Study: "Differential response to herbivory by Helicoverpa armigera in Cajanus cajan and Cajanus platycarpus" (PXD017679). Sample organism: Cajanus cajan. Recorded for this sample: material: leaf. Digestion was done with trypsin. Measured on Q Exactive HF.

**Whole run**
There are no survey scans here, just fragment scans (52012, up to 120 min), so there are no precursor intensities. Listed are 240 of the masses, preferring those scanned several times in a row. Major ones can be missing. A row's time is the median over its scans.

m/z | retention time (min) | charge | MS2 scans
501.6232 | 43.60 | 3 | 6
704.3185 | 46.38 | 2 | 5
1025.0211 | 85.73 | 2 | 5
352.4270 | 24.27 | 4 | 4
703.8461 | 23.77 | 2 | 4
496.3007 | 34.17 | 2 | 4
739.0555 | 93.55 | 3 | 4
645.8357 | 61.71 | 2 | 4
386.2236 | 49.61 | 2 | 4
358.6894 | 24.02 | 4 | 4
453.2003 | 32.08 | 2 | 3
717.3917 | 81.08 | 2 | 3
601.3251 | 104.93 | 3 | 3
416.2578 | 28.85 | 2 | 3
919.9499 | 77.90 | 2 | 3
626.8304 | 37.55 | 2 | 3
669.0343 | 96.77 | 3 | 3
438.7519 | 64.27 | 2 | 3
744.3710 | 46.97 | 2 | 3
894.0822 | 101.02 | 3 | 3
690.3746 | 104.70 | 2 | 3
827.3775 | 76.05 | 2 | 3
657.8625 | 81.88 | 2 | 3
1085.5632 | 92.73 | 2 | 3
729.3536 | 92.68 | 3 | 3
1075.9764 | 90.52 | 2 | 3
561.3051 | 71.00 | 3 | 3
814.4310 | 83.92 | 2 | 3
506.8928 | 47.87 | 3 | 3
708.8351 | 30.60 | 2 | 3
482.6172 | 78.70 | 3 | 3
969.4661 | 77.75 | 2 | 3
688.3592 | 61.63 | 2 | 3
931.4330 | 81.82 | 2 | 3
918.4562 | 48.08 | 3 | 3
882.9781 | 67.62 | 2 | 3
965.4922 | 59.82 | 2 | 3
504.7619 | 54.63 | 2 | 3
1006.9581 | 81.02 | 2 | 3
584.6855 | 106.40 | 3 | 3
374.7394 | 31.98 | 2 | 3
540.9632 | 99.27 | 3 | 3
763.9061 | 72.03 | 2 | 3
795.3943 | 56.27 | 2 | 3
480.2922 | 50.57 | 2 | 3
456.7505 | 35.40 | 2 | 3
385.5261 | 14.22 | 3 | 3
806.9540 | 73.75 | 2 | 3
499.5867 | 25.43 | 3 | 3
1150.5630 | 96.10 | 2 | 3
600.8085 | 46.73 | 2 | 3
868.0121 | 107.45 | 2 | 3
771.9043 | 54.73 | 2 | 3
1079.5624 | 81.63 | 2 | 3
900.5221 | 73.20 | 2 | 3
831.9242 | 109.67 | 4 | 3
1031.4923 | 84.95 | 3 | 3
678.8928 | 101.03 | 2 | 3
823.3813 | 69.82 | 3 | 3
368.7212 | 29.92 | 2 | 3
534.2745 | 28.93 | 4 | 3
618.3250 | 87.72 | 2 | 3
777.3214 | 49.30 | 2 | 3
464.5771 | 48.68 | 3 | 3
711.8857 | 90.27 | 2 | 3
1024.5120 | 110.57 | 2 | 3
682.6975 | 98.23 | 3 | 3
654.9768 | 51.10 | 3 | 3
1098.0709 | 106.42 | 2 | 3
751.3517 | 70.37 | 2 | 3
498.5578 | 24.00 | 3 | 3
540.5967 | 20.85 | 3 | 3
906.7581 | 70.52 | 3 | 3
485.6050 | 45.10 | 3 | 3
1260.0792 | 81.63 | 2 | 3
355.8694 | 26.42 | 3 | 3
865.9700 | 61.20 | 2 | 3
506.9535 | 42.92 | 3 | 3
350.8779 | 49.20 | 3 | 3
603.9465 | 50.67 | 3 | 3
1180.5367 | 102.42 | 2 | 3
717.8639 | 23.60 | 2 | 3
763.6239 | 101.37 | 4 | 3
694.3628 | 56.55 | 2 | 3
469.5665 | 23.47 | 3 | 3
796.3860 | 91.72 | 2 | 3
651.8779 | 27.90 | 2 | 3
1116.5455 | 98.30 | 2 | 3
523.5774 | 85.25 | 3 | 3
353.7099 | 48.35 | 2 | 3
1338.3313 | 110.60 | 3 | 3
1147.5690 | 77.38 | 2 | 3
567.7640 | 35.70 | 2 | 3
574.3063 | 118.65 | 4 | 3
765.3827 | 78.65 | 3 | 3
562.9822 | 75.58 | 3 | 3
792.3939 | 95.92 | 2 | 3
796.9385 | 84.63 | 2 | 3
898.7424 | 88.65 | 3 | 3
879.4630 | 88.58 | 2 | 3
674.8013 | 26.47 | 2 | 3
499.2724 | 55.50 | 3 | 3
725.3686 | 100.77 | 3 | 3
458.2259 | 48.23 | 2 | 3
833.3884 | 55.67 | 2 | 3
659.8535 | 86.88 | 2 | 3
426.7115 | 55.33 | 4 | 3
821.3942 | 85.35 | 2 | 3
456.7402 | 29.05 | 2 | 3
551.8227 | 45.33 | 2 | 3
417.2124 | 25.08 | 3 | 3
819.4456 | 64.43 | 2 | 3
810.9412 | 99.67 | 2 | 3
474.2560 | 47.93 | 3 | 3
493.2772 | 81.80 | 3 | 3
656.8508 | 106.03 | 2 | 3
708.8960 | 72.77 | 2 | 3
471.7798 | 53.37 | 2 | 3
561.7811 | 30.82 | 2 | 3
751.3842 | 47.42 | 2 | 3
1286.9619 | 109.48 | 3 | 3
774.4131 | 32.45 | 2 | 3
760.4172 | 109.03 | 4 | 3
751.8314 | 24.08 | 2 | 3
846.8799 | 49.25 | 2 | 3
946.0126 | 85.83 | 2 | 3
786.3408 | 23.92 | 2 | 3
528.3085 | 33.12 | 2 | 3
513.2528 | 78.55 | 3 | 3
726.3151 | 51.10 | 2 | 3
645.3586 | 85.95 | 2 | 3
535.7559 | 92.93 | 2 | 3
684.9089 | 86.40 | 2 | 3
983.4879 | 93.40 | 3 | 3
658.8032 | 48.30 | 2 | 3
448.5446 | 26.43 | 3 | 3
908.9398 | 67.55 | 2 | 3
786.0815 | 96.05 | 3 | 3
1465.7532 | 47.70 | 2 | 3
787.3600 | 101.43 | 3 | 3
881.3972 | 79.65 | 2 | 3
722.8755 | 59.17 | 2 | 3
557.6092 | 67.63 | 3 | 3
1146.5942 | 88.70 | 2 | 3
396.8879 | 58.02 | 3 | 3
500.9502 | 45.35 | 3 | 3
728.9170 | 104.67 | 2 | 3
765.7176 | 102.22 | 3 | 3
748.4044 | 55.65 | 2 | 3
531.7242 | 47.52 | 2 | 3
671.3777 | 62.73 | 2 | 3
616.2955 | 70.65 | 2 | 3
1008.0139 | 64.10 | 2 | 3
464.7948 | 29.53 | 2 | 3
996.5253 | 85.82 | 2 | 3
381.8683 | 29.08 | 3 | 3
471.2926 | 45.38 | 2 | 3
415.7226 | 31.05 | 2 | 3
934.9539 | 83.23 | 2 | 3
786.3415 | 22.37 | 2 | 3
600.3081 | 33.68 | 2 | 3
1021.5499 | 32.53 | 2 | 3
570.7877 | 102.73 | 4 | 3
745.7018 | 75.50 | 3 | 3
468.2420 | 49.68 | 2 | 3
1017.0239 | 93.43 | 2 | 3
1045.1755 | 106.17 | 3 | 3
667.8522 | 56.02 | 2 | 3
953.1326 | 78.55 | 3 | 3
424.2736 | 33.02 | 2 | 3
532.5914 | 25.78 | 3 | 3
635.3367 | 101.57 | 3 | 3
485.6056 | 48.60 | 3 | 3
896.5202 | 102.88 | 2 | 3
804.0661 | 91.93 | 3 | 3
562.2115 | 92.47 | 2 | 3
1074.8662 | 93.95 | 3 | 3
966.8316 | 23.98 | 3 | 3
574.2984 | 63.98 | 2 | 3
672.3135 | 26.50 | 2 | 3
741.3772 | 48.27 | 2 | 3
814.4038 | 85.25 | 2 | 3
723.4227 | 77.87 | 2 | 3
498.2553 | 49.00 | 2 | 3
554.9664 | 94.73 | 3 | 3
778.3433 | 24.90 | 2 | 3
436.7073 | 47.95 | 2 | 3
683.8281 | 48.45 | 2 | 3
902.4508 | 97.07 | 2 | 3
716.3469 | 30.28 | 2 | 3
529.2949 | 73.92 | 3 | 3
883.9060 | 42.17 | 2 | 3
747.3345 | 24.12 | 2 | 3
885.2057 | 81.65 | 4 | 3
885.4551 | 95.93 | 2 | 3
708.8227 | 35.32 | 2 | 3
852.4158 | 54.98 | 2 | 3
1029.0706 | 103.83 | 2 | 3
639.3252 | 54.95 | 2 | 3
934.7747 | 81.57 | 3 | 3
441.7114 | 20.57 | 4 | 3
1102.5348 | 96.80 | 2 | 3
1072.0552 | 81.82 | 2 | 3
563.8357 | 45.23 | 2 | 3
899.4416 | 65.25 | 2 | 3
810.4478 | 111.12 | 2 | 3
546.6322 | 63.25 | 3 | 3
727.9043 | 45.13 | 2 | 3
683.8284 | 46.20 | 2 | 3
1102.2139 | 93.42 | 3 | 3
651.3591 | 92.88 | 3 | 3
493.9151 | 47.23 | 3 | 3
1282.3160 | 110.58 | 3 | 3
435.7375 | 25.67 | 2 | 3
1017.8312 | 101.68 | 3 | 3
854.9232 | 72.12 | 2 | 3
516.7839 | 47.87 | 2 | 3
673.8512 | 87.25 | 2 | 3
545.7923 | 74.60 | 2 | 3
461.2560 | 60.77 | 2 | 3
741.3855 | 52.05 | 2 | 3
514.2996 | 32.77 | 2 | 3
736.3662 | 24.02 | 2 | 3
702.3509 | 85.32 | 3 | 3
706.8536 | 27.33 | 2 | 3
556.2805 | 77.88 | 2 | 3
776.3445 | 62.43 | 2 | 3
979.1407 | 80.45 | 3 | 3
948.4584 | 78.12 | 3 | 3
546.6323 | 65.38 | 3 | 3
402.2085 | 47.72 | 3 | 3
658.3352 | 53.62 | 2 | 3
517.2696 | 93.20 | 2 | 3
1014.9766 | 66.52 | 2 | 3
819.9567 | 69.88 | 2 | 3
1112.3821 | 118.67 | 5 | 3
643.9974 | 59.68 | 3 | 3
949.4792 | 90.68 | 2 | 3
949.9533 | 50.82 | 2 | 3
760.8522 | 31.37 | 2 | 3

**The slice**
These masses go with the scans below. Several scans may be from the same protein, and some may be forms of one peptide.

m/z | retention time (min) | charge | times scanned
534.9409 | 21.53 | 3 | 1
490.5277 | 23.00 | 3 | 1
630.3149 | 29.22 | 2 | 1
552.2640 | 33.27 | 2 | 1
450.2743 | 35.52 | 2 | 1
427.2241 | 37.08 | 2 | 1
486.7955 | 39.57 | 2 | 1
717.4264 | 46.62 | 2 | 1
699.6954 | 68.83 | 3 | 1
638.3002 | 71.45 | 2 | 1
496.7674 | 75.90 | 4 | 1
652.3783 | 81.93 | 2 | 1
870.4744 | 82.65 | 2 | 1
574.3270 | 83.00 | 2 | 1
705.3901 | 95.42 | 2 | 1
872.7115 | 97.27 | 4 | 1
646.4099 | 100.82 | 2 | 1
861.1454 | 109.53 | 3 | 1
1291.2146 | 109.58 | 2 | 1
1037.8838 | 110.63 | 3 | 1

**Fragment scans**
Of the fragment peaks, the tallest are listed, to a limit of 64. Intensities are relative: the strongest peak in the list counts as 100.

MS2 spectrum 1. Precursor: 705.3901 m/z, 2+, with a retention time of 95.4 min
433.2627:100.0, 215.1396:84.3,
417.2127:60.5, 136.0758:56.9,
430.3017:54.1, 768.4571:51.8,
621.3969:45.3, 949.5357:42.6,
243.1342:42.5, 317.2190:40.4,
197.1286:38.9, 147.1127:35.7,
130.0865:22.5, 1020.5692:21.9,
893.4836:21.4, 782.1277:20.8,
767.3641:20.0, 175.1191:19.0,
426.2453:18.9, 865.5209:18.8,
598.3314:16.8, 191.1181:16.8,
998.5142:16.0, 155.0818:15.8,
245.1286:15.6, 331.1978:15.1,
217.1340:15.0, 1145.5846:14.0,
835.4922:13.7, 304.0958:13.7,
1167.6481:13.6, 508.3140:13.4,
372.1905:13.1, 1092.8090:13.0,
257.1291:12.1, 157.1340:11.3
Best match: ELFANEYILGLK (95%)
Source protein: Coatomer subunit delta (KK1_008329, A0A151TPY4)
Ions assigned: 215.14 -> a2; 136.08 -> Y immonium; 430.30 -> y4; 949.54 -> y8; 243.13 -> b2; 317.22 -> y3; 147.11 -> y1; 130.09 -> y1-NH3; 1020.57 -> y9; 835.49 -> y7; 1167.65 -> y10; 372.19 -> b3-H2O

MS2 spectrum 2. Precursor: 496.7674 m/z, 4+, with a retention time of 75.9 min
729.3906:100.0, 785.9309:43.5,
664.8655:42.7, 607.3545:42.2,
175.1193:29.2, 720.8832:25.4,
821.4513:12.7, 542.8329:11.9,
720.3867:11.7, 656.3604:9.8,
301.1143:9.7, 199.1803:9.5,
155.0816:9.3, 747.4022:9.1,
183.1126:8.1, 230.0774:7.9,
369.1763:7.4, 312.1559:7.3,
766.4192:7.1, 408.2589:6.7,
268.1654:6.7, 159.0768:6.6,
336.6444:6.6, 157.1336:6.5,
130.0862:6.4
Best match: LNDAIEDEGKRLENLVR (90%)
Source protein: Uncharacterized protein At2g17340 family (KK1_000935, A0A151SIY8)
Ions assigned: 729.39 -> y12++; 785.93 -> y13++; 664.87 -> y11++; 607.35 -> y10++; 175.12 -> y1; 720.88 -> y12-NH3++; 821.45 -> y14++; 542.83 -> y9++; 720.39 -> y12-H2O++; 656.36 -> y11-NH3++; 301.11 -> NDA internal; 230.08 -> ND internal

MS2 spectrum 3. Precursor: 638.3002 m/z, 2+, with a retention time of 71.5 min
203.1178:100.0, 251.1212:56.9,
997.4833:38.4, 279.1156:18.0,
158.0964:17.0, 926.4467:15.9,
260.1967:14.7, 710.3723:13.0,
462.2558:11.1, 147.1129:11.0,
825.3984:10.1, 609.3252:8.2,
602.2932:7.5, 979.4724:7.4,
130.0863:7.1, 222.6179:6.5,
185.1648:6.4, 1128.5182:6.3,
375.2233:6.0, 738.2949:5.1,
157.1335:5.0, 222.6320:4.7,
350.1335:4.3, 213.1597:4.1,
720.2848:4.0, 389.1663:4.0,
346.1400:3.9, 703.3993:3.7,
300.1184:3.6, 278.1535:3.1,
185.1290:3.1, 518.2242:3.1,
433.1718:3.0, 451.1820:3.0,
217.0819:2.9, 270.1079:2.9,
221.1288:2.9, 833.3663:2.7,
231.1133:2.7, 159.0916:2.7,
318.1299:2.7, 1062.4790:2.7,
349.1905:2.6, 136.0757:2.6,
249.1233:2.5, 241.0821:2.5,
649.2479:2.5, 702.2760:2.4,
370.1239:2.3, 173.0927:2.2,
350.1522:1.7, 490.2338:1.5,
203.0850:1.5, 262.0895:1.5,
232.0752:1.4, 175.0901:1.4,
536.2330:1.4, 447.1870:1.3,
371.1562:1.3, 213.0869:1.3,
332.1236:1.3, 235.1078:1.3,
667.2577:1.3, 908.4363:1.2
Best match: FMATDTFSDLK (99%)
Source protein: Coatomer subunit delta (KK1_008329, A0A151TPY4)
Ions assigned: 251.12 -> a2; 997.48 -> y9; 279.12 -> b2; 926.45 -> y8; 260.20 -> y2; 710.37 -> y6; 462.26 -> y4; 147.11 -> y1; 825.40 -> y7; 609.33 -> y5; 979.47 -> y9-H2O; 130.09 -> y1-NH3; 1128.52 -> y10; 375.22 -> y3; 350.13 -> FSD internal; 389.17 -> ATDT internal; 300.12 -> TDT-H2O internal; 451.18 -> DTFS internal; 217.08 -> TD internal; 221.13 -> TF-CO internal; 231.11 -> TF-H2O internal; 318.13 -> TDT internal; 249.12 -> TF internal; 173.09 -> AT internal; 350.15 -> b3; 203.09 -> MA internal; 175.09 -> MA-CO internal; 332.12 -> FSD-H2O internal; 235.11 -> FS internal; 908.44 -> y8-H2O

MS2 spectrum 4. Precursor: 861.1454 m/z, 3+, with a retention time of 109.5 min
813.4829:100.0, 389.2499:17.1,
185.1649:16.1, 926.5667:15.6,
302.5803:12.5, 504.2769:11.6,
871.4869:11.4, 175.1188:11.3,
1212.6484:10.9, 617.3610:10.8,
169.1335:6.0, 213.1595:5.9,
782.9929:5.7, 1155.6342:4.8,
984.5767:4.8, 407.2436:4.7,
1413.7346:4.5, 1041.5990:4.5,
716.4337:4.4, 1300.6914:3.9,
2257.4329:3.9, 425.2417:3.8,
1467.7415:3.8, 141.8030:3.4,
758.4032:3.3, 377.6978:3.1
Best match: LVGVSTSNLLIANSGNDLPVIDLTR (99%)
Source protein: Uncharacterized protein At2g17340 family (KK1_000935, A0A151SIY8)
Ions assigned: 813.48 -> y7; 389.25 -> y3; 185.16 -> a2; 926.57 -> y8; 504.28 -> y4; 871.49 -> b9; 175.12 -> y1; 1212.65 -> y11; 617.36 -> y5; 213.16 -> b2; 1155.63 -> y10; 984.58 -> b10; 407.24 -> y7++; 1413.73 -> y13; 1041.60 -> y9; 716.43 -> y6; 425.24 -> DLPV internal; 1467.74 -> y14-NH3; 758.40 -> b8

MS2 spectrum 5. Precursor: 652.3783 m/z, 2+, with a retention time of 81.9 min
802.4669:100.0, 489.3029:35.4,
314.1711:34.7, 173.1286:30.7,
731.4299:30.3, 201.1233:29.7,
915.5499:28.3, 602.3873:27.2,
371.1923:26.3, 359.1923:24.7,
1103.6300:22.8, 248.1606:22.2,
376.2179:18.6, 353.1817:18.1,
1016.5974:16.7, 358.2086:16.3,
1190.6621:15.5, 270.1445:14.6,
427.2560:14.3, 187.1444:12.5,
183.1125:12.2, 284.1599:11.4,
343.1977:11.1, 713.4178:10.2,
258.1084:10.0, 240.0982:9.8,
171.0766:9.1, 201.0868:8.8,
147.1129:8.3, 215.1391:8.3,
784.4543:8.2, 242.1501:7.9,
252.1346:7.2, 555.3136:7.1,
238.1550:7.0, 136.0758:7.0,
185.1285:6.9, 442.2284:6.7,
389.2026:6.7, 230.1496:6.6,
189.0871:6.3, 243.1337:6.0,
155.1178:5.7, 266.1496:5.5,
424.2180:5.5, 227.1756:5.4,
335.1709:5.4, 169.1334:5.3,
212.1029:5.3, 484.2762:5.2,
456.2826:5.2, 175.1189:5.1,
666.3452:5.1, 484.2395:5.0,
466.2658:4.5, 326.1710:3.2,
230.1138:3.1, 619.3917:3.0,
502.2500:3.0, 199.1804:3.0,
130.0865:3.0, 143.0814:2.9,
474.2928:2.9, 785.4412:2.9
Best match: LSSTIAEILQTK (99%)
Source protein: L-dopachrome isomerase (KK1_003792, A0A151SRS7)
Ions assigned: 802.47 -> y7; 489.30 -> y4; 314.17 -> IAE internal; 173.13 -> a2; 731.43 -> y6; 201.12 -> b2; 915.55 -> y8; 602.39 -> y5; 371.19 -> b4-H2O; 359.19 -> y3-NH3; 1103.63 -> y10; 248.16 -> y2; 376.22 -> y3; 1016.60 -> y9; 358.21 -> y3-H2O; 1190.66 -> y11; 270.14 -> b3-H2O; 427.26 -> IAEI internal; 187.14 -> TI-CO internal; 183.11 -> b2-H2O; 343.20 -> LQT internal; 713.42 -> y6-H2O; 171.08 -> ST-H2O internal; 201.09 -> AE internal; 147.11 -> y1; 215.14 -> TI internal; 784.45 -> y7-H2O; 242.15 -> LQ internal; 555.31 -> b6-H2O; 185.13 -> IA internal; 389.20 -> b4; 230.15 -> y2-H2O; 189.09 -> ST internal; 243.13 -> EI internal; 227.18 -> IL internal; 212.10 -> QT-H2O internal; 484.28 -> b5-H2O; 456.28 -> ILQT internal; 230.11 -> QT internal; 199.18 -> IL-CO internal; 130.09 -> y1-NH3; 785.44 -> y7-NH3

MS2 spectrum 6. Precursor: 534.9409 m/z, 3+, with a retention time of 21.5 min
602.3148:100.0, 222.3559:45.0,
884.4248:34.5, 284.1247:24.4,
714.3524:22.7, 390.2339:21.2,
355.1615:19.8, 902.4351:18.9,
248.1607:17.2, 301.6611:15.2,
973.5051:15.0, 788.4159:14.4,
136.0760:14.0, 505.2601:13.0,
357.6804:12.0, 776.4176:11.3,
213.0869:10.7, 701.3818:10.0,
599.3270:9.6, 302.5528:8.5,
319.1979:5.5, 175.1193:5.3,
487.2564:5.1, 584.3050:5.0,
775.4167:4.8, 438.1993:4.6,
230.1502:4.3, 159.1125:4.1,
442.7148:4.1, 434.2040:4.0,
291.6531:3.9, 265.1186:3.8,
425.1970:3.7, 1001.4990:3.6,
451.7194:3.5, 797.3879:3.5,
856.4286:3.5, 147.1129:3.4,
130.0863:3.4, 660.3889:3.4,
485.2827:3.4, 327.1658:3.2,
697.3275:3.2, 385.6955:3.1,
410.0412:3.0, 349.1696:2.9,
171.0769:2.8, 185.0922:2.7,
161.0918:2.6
Best match: no confident match

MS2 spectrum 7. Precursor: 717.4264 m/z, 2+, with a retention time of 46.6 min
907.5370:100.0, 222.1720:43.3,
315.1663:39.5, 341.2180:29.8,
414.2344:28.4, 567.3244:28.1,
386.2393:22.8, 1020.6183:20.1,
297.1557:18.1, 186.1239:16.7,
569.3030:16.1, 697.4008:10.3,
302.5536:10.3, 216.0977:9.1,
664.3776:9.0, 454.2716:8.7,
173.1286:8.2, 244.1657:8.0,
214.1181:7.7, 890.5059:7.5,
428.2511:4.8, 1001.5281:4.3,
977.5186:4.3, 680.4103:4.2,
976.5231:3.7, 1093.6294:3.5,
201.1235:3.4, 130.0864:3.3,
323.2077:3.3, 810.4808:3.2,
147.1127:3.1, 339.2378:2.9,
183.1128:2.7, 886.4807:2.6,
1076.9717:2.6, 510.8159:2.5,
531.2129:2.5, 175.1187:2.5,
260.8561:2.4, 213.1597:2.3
Best match: VTNVIPLKGGNPPK (99%)
Source protein: Coatomer subunit delta (KK1_008329, A0A151TPY4)
Ions assigned: 907.54 -> y9; 315.17 -> b3; 341.22 -> y3; 414.23 -> b4; 567.32 -> PLKGGN internal; 386.24 -> a4; 1020.62 -> y10; 297.16 -> b3-H2O; 186.12 -> KG internal; 569.30 -> y6; 697.40 -> y7; 216.10 -> TN internal; 454.27 -> y9++; 173.13 -> a2; 244.17 -> y2; 214.12 -> NV internal; 890.51 -> y9-NH3; 428.25 -> TNVI internal; 1093.63 -> b11; 201.12 -> b2; 130.09 -> y1-NH3; 323.21 -> y3-H2O; 810.48 -> y8; 147.11 -> y1; 339.24 -> PLK internal; 183.11 -> b2-H2O; 510.82 -> y10++; 213.16 -> VI internal

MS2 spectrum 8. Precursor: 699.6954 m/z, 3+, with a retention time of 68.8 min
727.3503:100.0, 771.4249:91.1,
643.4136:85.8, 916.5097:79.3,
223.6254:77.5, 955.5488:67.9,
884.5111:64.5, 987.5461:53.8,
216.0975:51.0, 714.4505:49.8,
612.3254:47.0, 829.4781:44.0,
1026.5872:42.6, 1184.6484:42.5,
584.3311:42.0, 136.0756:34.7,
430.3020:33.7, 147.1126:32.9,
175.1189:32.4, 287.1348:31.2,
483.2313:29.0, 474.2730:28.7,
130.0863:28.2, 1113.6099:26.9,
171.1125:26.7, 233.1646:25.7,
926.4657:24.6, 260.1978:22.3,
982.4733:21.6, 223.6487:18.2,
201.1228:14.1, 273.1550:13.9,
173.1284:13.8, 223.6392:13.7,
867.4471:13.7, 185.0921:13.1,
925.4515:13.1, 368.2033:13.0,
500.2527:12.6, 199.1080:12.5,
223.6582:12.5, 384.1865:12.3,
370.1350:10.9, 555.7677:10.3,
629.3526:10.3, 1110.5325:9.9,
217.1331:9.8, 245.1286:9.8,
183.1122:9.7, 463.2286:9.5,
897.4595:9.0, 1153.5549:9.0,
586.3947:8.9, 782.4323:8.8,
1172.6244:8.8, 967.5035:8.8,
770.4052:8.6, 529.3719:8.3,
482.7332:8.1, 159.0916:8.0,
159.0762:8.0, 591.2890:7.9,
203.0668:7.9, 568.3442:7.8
Best match: DPNRPFPTGQASDAGGVGLLK (99%)
Source protein: Coatomer subunit delta (KK1_008329, A0A151TPY4)
Ions assigned: 727.35 -> b6; 643.41 -> y7; 916.51 -> y10; 987.55 -> y11; 714.45 -> y8; 612.33 -> PNRPF internal; 829.48 -> y9; 430.30 -> y4; 147.11 -> y1; 287.13 -> TGQ internal; 483.23 -> b4; 130.09 -> y1-NH3; 260.20 -> y2; 982.47 -> b9; 185.09 -> a2; 925.45 -> b8; 368.20 -> PNR internal; 500.25 -> PFPTG internal; 384.19 -> PTGQ internal; 555.77 -> b10++; 1110.53 -> b10; 463.23 -> b8++; 897.46 -> a8; 586.39 -> y6; 1172.62 -> y13; 529.37 -> y5; 482.73 -> b9-H2O++; 591.29 -> b11++

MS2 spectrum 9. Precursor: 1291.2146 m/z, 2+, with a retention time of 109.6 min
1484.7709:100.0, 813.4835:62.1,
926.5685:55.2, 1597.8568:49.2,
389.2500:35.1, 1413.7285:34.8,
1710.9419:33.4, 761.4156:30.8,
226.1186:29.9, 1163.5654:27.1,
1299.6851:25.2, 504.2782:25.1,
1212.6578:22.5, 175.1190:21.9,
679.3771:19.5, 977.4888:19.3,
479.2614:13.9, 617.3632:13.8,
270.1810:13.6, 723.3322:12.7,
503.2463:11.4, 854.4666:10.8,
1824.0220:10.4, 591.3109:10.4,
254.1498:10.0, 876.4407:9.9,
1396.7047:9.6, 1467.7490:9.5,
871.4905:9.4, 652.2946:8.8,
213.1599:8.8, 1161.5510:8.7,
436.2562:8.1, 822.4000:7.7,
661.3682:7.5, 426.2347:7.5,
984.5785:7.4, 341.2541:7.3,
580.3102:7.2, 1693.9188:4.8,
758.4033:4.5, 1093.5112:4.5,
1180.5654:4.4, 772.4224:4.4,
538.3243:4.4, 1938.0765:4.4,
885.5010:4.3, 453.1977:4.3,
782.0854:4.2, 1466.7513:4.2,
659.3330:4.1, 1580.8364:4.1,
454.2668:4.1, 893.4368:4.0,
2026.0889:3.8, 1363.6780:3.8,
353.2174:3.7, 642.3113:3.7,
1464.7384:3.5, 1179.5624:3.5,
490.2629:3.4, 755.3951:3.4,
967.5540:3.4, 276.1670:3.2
The same neutral mass as scan 4, at another charge and at about the same time. The peaks in common include scan 4's y1, y3, y4, y5, y7, y8, y11 and y13.
Best match: LVGVSTSNLLIANSGNDLPVIDLTR (99%)
Source protein: Uncharacterized protein At2g17340 family (KK1_000935, A0A151SIY8)
Ions assigned: 1484.77 -> y14; 813.48 -> y7; 926.57 -> y8; 1597.86 -> y15; 389.25 -> y3; 1413.73 -> y13; 1710.94 -> y16; 1299.69 -> y12; 504.28 -> y4; 1212.66 -> y11; 175.12 -> y1; 617.36 -> y5; 270.18 -> b3; 854.47 -> b9-NH3; 1824.02 -> y17; 1396.70 -> y13-NH3; 1467.75 -> y14-NH3; 871.49 -> b9; 213.16 -> b2; 984.58 -> b10; 1693.92 -> y16-NH3; 758.40 -> b8; 538.32 -> PVIDL internal; 1938.08 -> y18; 1466.75 -> y14-H2O; 1580.84 -> y15-NH3; 967.55 -> b10-NH3; 276.17 -> y2

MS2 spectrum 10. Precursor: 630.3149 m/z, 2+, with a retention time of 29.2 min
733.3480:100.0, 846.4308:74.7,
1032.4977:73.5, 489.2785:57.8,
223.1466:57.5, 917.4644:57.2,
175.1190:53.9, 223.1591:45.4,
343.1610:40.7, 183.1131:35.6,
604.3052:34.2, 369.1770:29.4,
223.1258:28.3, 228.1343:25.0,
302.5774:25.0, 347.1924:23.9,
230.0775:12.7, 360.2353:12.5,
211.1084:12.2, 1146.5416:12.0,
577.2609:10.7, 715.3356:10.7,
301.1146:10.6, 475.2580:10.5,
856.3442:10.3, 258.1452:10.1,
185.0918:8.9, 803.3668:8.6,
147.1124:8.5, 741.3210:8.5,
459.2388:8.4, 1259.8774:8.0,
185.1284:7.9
Best match: LNDAIEDEGKR (99%)
Source protein: Uncharacterized protein At2g17340 family (KK1_000935, A0A151SIY8)
Ions assigned: 733.35 -> y6; 846.43 -> y7; 1032.50 -> y9; 489.28 -> y4; 917.46 -> y8; 175.12 -> y1; 343.16 -> b3; 604.31 -> y5; 228.13 -> b2; 230.08 -> ND internal; 360.24 -> y3; 211.11 -> b2-NH3; 1146.54 -> y10; 715.34 -> y6-H2O; 301.11 -> NDA internal; 459.24 -> y8++; 185.13 -> AI internal

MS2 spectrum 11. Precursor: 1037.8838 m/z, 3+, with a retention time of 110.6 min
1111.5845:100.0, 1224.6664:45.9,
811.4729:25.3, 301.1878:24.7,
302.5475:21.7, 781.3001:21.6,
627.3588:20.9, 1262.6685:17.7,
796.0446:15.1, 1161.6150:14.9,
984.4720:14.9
Best match: RGSQVVLAANDLPSINDVTC(cam)SELVEIIAK (60%)
Source protein: Uncharacterized protein At2g17340 family (KK1_000935, A0A151SIY8), if the peptide is right
Ions assigned: 1111.58 -> b11; 1224.67 -> b12; 811.47 -> b8; 627.36 -> b6; 1262.67 -> y11; 1161.62 -> y10

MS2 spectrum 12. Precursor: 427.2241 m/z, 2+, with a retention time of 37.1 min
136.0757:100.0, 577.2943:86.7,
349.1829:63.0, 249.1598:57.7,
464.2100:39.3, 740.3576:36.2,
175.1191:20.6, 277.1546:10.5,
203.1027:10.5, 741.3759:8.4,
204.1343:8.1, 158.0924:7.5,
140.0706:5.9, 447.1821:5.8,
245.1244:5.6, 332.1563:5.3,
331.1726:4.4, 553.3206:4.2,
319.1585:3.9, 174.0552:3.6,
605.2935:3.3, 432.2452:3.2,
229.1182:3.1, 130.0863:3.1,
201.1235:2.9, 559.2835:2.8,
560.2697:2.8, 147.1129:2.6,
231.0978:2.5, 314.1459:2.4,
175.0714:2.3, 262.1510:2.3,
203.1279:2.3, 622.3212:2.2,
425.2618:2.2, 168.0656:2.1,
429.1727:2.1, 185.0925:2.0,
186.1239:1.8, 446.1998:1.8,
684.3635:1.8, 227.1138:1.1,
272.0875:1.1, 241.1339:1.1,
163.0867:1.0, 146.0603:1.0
Best match: LYIDSSR (99%)
Source protein: L-dopachrome isomerase (KK1_003792, A0A151SRS7)
Ions assigned: 136.08 -> Y immonium; 577.29 -> y5; 349.18 -> y3; 249.16 -> a2; 464.21 -> y4; 740.36 -> y6; 175.12 -> y1; 277.15 -> b2; 158.09 -> y1-NH3; 447.18 -> y4-NH3; 245.12 -> y2-NH3; 332.16 -> y3-NH3; 331.17 -> y3-H2O; 229.12 -> ID internal; 201.12 -> ID-CO internal; 559.28 -> y5-H2O; 560.27 -> y5-NH3; 175.07 -> SS internal; 262.15 -> y2; 446.20 -> y4-H2O

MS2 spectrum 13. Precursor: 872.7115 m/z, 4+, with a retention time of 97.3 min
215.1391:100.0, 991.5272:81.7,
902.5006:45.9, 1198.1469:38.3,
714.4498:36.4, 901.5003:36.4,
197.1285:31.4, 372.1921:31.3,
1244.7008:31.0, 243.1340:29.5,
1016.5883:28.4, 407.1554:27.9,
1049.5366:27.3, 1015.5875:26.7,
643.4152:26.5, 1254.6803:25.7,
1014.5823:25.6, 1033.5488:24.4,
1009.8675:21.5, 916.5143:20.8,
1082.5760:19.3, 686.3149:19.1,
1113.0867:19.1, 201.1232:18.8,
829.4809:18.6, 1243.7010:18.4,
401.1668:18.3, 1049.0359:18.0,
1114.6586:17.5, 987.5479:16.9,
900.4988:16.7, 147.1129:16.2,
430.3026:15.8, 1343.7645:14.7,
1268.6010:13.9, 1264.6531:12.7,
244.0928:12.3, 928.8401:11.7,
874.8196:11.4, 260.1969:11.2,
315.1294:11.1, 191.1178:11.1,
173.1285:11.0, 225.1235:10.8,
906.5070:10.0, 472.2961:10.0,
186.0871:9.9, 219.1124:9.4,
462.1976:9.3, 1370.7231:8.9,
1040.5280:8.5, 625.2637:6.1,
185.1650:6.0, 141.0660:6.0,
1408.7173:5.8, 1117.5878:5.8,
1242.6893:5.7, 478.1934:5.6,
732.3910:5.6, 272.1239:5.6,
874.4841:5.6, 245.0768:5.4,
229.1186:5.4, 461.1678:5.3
Against scan 8, this peptide measures about 1390.75 Da heavier. The peaks in common include scan 8's y1, y2, y4, y7, y8, y9, y10 and y11.
Best match: ELFANEYILGLKDPNRPFPTGQASDAGGVGLLK (99%)
Source protein: Coatomer subunit delta (KK1_008329, A0A151TPY4)
Ions assigned: 215.14 -> a2; 991.53 -> y20++; 1198.15 -> y24++; 714.45 -> y8; 372.19 -> b3-H2O; 243.13 -> b2; 407.16 -> NEY internal; 1049.54 -> y21++ isotope; 643.42 -> y7; 1254.68 -> y25++; 1033.55 -> y30+++; 1009.87 -> y29+++; 916.51 -> y10; 1082.58 -> y31+++; 686.31 -> b6-H2O; 1113.09 -> y22++; 829.48 -> y9; 1049.04 -> y21++; 987.55 -> y11; 147.11 -> y1; 430.30 -> y4; 244.09 -> NE internal; 928.84 -> y27+++; 874.82 -> y26+++ isotope; 260.20 -> y2; 315.13 -> ANE internal; 191.12 -> FA-CO internal; 225.12 -> b2-H2O; 186.09 -> AN internal; 219.11 -> FA internal; 462.20 -> FANE internal; 1370.72 -> y15; 1040.53 -> y21-NH3++; 478.19 -> ANEY internal; 874.48 -> y26+++

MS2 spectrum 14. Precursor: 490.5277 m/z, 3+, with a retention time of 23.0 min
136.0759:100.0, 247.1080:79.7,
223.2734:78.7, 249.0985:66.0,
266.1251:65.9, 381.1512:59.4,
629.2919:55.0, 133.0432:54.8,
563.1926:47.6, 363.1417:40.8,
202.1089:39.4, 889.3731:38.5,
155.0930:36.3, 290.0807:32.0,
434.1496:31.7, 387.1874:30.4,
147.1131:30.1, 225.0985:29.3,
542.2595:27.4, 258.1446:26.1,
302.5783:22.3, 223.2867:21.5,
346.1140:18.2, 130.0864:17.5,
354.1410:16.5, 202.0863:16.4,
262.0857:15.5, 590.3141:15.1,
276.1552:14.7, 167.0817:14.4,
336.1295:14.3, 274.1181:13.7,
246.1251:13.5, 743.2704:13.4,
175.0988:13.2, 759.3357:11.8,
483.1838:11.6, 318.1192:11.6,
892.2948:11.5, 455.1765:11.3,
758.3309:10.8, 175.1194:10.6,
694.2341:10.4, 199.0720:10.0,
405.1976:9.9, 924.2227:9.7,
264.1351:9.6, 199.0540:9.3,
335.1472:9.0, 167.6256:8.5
Best match: QYC(cam)EMESHEEK (99%)
Source protein: Coatomer subunit delta (KK1_008329, A0A151TPY4)
Ions assigned: 136.08 -> Y immonium; 629.29 -> y5; 133.04 -> C(cam) immonium; 563.19 -> b4-H2O; 889.37 -> y7; 434.15 -> b3-H2O; 387.19 -> y3-H2O; 147.11 -> y1; 542.26 -> y4; 258.14 -> y2-H2O; 130.09 -> y1-NH3; 354.14 -> ESH internal; 276.16 -> y2; 336.13 -> ESH-H2O internal; 274.12 -> b2-H2O; 483.18 -> ESHE internal; 758.33 -> y6; 694.23 -> b5-H2O; 405.20 -> y3; 264.14 -> a2

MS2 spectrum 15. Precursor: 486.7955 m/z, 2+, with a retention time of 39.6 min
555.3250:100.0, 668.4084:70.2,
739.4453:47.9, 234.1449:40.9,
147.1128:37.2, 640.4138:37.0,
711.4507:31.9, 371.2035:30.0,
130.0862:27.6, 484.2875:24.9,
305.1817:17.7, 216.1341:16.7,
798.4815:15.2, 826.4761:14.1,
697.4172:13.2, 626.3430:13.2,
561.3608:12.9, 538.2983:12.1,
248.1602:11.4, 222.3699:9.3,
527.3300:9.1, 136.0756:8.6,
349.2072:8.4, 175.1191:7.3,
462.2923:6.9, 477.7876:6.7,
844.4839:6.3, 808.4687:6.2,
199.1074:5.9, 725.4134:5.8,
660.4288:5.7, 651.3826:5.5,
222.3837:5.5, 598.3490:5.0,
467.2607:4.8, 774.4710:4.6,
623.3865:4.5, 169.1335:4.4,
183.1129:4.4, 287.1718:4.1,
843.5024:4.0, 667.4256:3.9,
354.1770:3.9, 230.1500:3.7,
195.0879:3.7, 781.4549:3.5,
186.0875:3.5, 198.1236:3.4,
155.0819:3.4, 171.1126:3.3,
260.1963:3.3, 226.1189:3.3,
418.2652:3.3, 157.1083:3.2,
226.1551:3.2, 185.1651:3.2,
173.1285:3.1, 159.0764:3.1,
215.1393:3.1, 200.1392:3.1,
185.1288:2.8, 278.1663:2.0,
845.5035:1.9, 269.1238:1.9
Best match: QALQKVASK (40%); KRIEDAIK (10%)
More than one peptide fits the precursor and some of the fragments.
Source protein: Transcription factor GLABRA 3 (KK1_011887, A0A151TF17), if the peptide is right
Ions assigned (top candidate): 668.41 -> b6; 739.45 -> b7; 234.14 -> y2; 147.11 -> y1; 640.41 -> a6; 711.45 -> a7; 130.09 -> y1-NH3; 305.18 -> y3; 216.13 -> y2-H2O; 798.48 -> a8; 826.48 -> b8; 477.79 -> p-H2O++; 808.47 -> b8-H2O; 651.38 -> b6-NH3; 287.17 -> y3-H2O

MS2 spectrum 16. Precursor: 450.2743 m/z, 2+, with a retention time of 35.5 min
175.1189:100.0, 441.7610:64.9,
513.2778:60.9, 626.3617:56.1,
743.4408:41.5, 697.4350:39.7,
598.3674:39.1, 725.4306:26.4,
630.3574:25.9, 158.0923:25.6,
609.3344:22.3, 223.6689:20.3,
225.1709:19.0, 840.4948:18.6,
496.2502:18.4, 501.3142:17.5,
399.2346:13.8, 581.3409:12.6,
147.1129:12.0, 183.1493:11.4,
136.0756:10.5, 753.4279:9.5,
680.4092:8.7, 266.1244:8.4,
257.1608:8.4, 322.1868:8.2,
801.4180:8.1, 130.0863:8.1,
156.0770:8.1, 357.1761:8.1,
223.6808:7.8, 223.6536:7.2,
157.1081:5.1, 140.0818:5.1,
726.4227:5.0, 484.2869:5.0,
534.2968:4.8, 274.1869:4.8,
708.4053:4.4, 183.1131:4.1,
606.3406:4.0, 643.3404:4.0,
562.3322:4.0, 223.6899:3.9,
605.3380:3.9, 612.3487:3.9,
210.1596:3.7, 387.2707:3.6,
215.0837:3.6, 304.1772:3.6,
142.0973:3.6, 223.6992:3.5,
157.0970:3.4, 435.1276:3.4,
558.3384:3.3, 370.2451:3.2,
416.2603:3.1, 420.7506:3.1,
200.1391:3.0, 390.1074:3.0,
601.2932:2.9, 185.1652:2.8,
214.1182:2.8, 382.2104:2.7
Best match: RLENLVR (98%)
Source protein: Uncharacterized protein At2g17340 family (KK1_000935, A0A151SIY8)
Ions assigned: 175.12 -> y1; 441.76 -> p-NH3++; 513.28 -> b4; 626.36 -> b5; 743.44 -> y6; 697.44 -> a6; 598.37 -> a5; 725.43 -> b6; 630.36 -> y5; 158.09 -> y1-NH3; 609.33 -> b5-NH3; 496.25 -> b4-NH3; 501.31 -> y4; 399.23 -> b3; 257.16 -> y2-NH3; 357.18 -> LEN internal; 157.11 -> y1-H2O; 484.29 -> y4-NH3; 274.19 -> y2; 708.41 -> b6-NH3; 612.35 -> y5-H2O; 387.27 -> y3; 370.25 -> y3-NH3; 382.21 -> b3-NH3

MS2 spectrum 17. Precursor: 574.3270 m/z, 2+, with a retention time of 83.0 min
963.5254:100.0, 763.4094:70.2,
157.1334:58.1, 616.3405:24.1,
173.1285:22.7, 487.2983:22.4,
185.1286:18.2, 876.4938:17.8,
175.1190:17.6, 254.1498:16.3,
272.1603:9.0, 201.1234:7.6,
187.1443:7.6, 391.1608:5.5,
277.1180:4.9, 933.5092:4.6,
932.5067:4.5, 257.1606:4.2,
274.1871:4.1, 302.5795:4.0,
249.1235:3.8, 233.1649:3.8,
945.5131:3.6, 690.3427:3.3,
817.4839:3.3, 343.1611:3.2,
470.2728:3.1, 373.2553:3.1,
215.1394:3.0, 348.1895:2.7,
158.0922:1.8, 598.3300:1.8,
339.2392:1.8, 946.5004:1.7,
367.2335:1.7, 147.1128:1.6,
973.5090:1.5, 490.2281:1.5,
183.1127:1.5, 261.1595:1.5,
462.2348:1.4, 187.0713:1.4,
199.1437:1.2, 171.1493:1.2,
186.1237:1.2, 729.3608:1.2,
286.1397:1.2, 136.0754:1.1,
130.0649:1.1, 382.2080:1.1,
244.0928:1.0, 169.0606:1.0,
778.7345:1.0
Best match: AISLFENVVR (99%)
Source protein: Uncharacterized protein At2g17340 family (KK1_000935, A0A151SIY8)
Ions assigned: 963.53 -> y8; 763.41 -> y6; 157.13 -> a2; 616.34 -> y5; 173.13 -> IS-CO internal; 487.30 -> y4; 185.13 -> b2; 876.49 -> y7; 175.12 -> y1; 254.15 -> b3-H2O; 272.16 -> b3; 201.12 -> IS internal; 391.16 -> FEN internal; 277.12 -> FE internal; 257.16 -> y2-NH3; 274.19 -> y2; 249.12 -> FE-CO internal; 233.16 -> LF-CO internal; 945.51 -> y8-H2O; 343.16 -> ENV internal; 470.27 -> y4-NH3; 373.26 -> y3; 348.19 -> SLF internal; 158.09 -> y1-NH3; 598.33 -> y5-H2O; 946.50 -> y8-NH3; 367.23 -> b4-H2O; 490.23 -> FENV internal; 183.11 -> IS-H2O internal; 261.16 -> LF internal; 199.14 -> VV internal; 171.15 -> VV-CO internal; 382.21 -> y6++; 244.09 -> EN internal

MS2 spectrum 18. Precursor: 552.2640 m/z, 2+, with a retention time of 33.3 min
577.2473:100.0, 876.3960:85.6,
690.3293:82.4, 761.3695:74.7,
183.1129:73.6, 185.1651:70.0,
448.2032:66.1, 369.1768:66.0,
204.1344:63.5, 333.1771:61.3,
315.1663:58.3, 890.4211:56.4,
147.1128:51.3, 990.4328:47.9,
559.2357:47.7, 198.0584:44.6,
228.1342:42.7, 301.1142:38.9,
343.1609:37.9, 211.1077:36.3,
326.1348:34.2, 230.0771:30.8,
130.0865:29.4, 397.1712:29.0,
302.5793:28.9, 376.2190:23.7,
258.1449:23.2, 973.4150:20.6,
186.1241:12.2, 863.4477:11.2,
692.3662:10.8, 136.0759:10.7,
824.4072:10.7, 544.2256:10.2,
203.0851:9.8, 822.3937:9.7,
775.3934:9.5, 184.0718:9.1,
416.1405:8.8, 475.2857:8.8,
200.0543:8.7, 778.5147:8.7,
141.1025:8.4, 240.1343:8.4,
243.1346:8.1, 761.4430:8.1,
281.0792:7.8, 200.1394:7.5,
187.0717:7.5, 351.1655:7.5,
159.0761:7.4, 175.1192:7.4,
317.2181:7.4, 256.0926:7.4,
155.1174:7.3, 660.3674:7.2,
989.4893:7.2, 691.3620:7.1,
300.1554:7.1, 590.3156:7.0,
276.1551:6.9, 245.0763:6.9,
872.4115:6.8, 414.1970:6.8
Relative to scan 10, this peptide measures about 156.10 Da lighter. Recurring here: scan 10's b2 and b3. Shifted by that mass: scan 10's y3 to 204.13 (y2 here), y4 to 333.18 (y3 here), y5 to 448.20 (y4 here), y6 to 577.25 (y5 here), y7 to 690.33 (y6 here).
Best match: LNDAIEDEGK (99%)
Source protein: Uncharacterized protein At2g17340 family (KK1_000935, A0A151SIY8)
Ions assigned: 577.25 -> y5; 876.40 -> y8; 690.33 -> y6; 761.37 -> y7; 448.20 -> y4; 204.13 -> y2; 333.18 -> y3; 315.17 -> a3; 147.11 -> y1; 990.43 -> y9; 559.24 -> y5-H2O; 228.13 -> b2; 301.11 -> NDA internal; 343.16 -> b3; 211.11 -> b2-NH3; 326.13 -> b3-NH3; 230.08 -> ND internal; 130.09 -> y1-NH3; 397.17 -> b4-NH3; 973.42 -> y9-NH3; 186.12 -> y2-H2O; 243.13 -> IE internal; 200.14 -> a2; 187.07 -> DA internal; 159.08 -> DA-CO internal; 300.16 -> DAI internal; 245.08 -> ED internal; 414.20 -> b4

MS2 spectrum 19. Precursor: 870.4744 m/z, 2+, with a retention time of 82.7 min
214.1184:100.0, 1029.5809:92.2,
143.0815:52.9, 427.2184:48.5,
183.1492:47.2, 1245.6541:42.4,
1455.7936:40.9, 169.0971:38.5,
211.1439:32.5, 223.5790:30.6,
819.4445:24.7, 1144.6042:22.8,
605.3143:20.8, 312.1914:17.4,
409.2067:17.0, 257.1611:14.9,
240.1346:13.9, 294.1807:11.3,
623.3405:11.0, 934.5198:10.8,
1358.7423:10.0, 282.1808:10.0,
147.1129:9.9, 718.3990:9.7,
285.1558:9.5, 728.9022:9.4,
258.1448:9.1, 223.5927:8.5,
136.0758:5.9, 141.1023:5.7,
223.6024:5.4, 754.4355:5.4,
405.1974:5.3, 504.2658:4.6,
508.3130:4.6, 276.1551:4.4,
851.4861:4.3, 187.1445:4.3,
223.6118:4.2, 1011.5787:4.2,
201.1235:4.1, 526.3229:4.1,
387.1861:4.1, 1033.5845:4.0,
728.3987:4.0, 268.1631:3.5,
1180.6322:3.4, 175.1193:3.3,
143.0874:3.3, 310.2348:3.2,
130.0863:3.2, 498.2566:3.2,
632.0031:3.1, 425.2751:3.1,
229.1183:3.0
Best match: AAAAPLTDPITLTVEEK (99%)
Source protein: Coatomer subunit delta (KK1_008329, A0A151TPY4)
Ions assigned: 214.12 -> b3; 1029.58 -> y9; 143.08 -> b2; 427.22 -> PLTD internal; 183.15 -> PL-CO internal; 1245.65 -> y11; 1455.79 -> y13; 169.10 -> AP internal; 211.14 -> PL internal; 819.44 -> y7; 1144.60 -> y10; 605.31 -> y5; 312.19 -> PLT internal; 257.16 -> a4; 240.13 -> AAP internal; 294.18 -> PLT-H2O internal; 1358.74 -> y12; 282.18 -> APL internal; 147.11 -> y1; 718.40 -> y6; 285.16 -> b4; 258.14 -> y2-H2O; 141.10 -> AP-CO internal; 405.20 -> y3; 504.27 -> y4; 276.16 -> y2; 1011.58 -> y9-H2O; 201.12 -> TV internal; 526.32 -> PITLT internal; 387.19 -> y3-H2O; 728.40 -> y13++; 130.09 -> y1-NH3; 425.28 -> PITL internal; 229.12 -> VE internal

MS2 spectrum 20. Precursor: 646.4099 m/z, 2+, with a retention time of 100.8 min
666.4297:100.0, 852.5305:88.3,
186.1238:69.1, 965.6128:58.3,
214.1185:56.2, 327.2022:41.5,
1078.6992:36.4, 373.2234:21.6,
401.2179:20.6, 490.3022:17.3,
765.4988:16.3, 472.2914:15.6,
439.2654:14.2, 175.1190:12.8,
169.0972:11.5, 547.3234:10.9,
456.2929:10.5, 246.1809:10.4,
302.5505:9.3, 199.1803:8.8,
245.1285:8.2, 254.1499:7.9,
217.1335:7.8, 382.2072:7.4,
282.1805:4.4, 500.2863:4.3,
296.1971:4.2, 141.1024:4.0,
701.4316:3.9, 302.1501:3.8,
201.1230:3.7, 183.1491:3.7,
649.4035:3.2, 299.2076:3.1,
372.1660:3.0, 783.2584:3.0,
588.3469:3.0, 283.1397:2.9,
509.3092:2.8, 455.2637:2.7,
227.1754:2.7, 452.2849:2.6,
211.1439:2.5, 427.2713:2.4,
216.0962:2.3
Best match: NVLISVPLPALR (99%)
Source protein: Coatomer subunit delta (KK1_008329, A0A151TPY4)
Ions assigned: 666.43 -> y6; 852.53 -> y8; 186.12 -> a2; 965.61 -> y9; 214.12 -> b2; 327.20 -> b3; 1078.70 -> y10; 765.50 -> y7; 439.27 -> y4-NH3; 175.12 -> y1; 169.10 -> PA internal; 456.29 -> y4; 199.18 -> LI-CO internal; 282.18 -> LPA internal; 141.10 -> PA-CO internal; 201.12 -> IS internal; 183.15 -> PL-CO internal; 649.40 -> y6-NH3; 299.21 -> a3; 509.31 -> b5-H2O; 227.18 -> LI internal; 211.14 -> PL internal

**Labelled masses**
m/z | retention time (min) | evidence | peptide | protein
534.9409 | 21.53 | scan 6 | not assigned | -
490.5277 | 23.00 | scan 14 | QYC(cam)EMESHEEK | Coatomer subunit delta (A0A151TPY4)
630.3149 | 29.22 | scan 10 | LNDAIEDEGKR | Uncharacterized protein At2g17340 family (A0A151SIY8)
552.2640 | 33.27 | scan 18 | LNDAIEDEGK | Uncharacterized protein At2g17340 family (A0A151SIY8)
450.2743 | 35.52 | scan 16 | RLENLVR | Uncharacterized protein At2g17340 family (A0A151SIY8)
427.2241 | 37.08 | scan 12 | LYIDSSR | L-dopachrome isomerase (A0A151SRS7)
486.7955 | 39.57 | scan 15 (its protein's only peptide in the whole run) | QALQKVASK (only a guess) | Transcription factor GLABRA 3 (A0A151TF17), if the peptide is right (rests on one peptide)
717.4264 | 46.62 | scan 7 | VTNVIPLKGGNPPK | Coatomer subunit delta (A0A151TPY4)
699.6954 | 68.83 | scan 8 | DPNRPFPTGQASDAGGVGLLK | Coatomer subunit delta (A0A151TPY4)
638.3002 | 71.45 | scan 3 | FMATDTFSDLK | Coatomer subunit delta (A0A151TPY4)
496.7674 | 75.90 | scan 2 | LNDAIEDEGKRLENLVR | Uncharacterized protein At2g17340 family (A0A151SIY8)
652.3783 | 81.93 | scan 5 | LSSTIAEILQTK | L-dopachrome isomerase (A0A151SRS7)
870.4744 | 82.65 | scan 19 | AAAAPLTDPITLTVEEK | Coatomer subunit delta (A0A151TPY4)
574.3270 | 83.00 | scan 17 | AISLFENVVR | Uncharacterized protein At2g17340 family (A0A151SIY8)
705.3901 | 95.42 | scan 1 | ELFANEYILGLK | Coatomer subunit delta (A0A151TPY4)
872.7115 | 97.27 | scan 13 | ELFANEYILGLKDPNRPFPTGQASDAGGVGLLK | Coatomer subunit delta (A0A151TPY4)
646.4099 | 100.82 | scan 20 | NVLISVPLPALR | Coatomer subunit delta (A0A151TPY4)
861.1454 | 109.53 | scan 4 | LVGVSTSNLLIANSGNDLPVIDLTR | Uncharacterized protein At2g17340 family (A0A151SIY8)
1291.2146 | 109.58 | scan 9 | LVGVSTSNLLIANSGNDLPVIDLTR | Uncharacterized protein At2g17340 family (A0A151SIY8)
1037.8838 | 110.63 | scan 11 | RGSQVVLAANDLPSINDVTC(cam)SELVEIIAK (uncertain) | Uncharacterized protein At2g17340 family (A0A151SIY8), if the peptide is right

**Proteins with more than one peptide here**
- Scans 1, 3, 7, 8, 13, 14, 19 and 20: 8 peptides of Coatomer subunit delta (KK1_008329, A0A151TPY4). These scans cover residues 143-153, 290-306, 361-393, 435-446 and 502-526 of its 541 residues.
- Scans 2, 4, 9, 10, 16, 17 and 18: 6 peptides of Uncharacterized protein At2g17340 family (KK1_000935, A0A151SIY8). These scans cover residues 131-157 and 275-299 of its 366 residues. Scan 11 may belong here too.
- Scans 5 and 12: 2 peptides of L-dopachrome isomerase (KK1_003792, A0A151SRS7). These scans cover residues 77-95 of its 115 residues.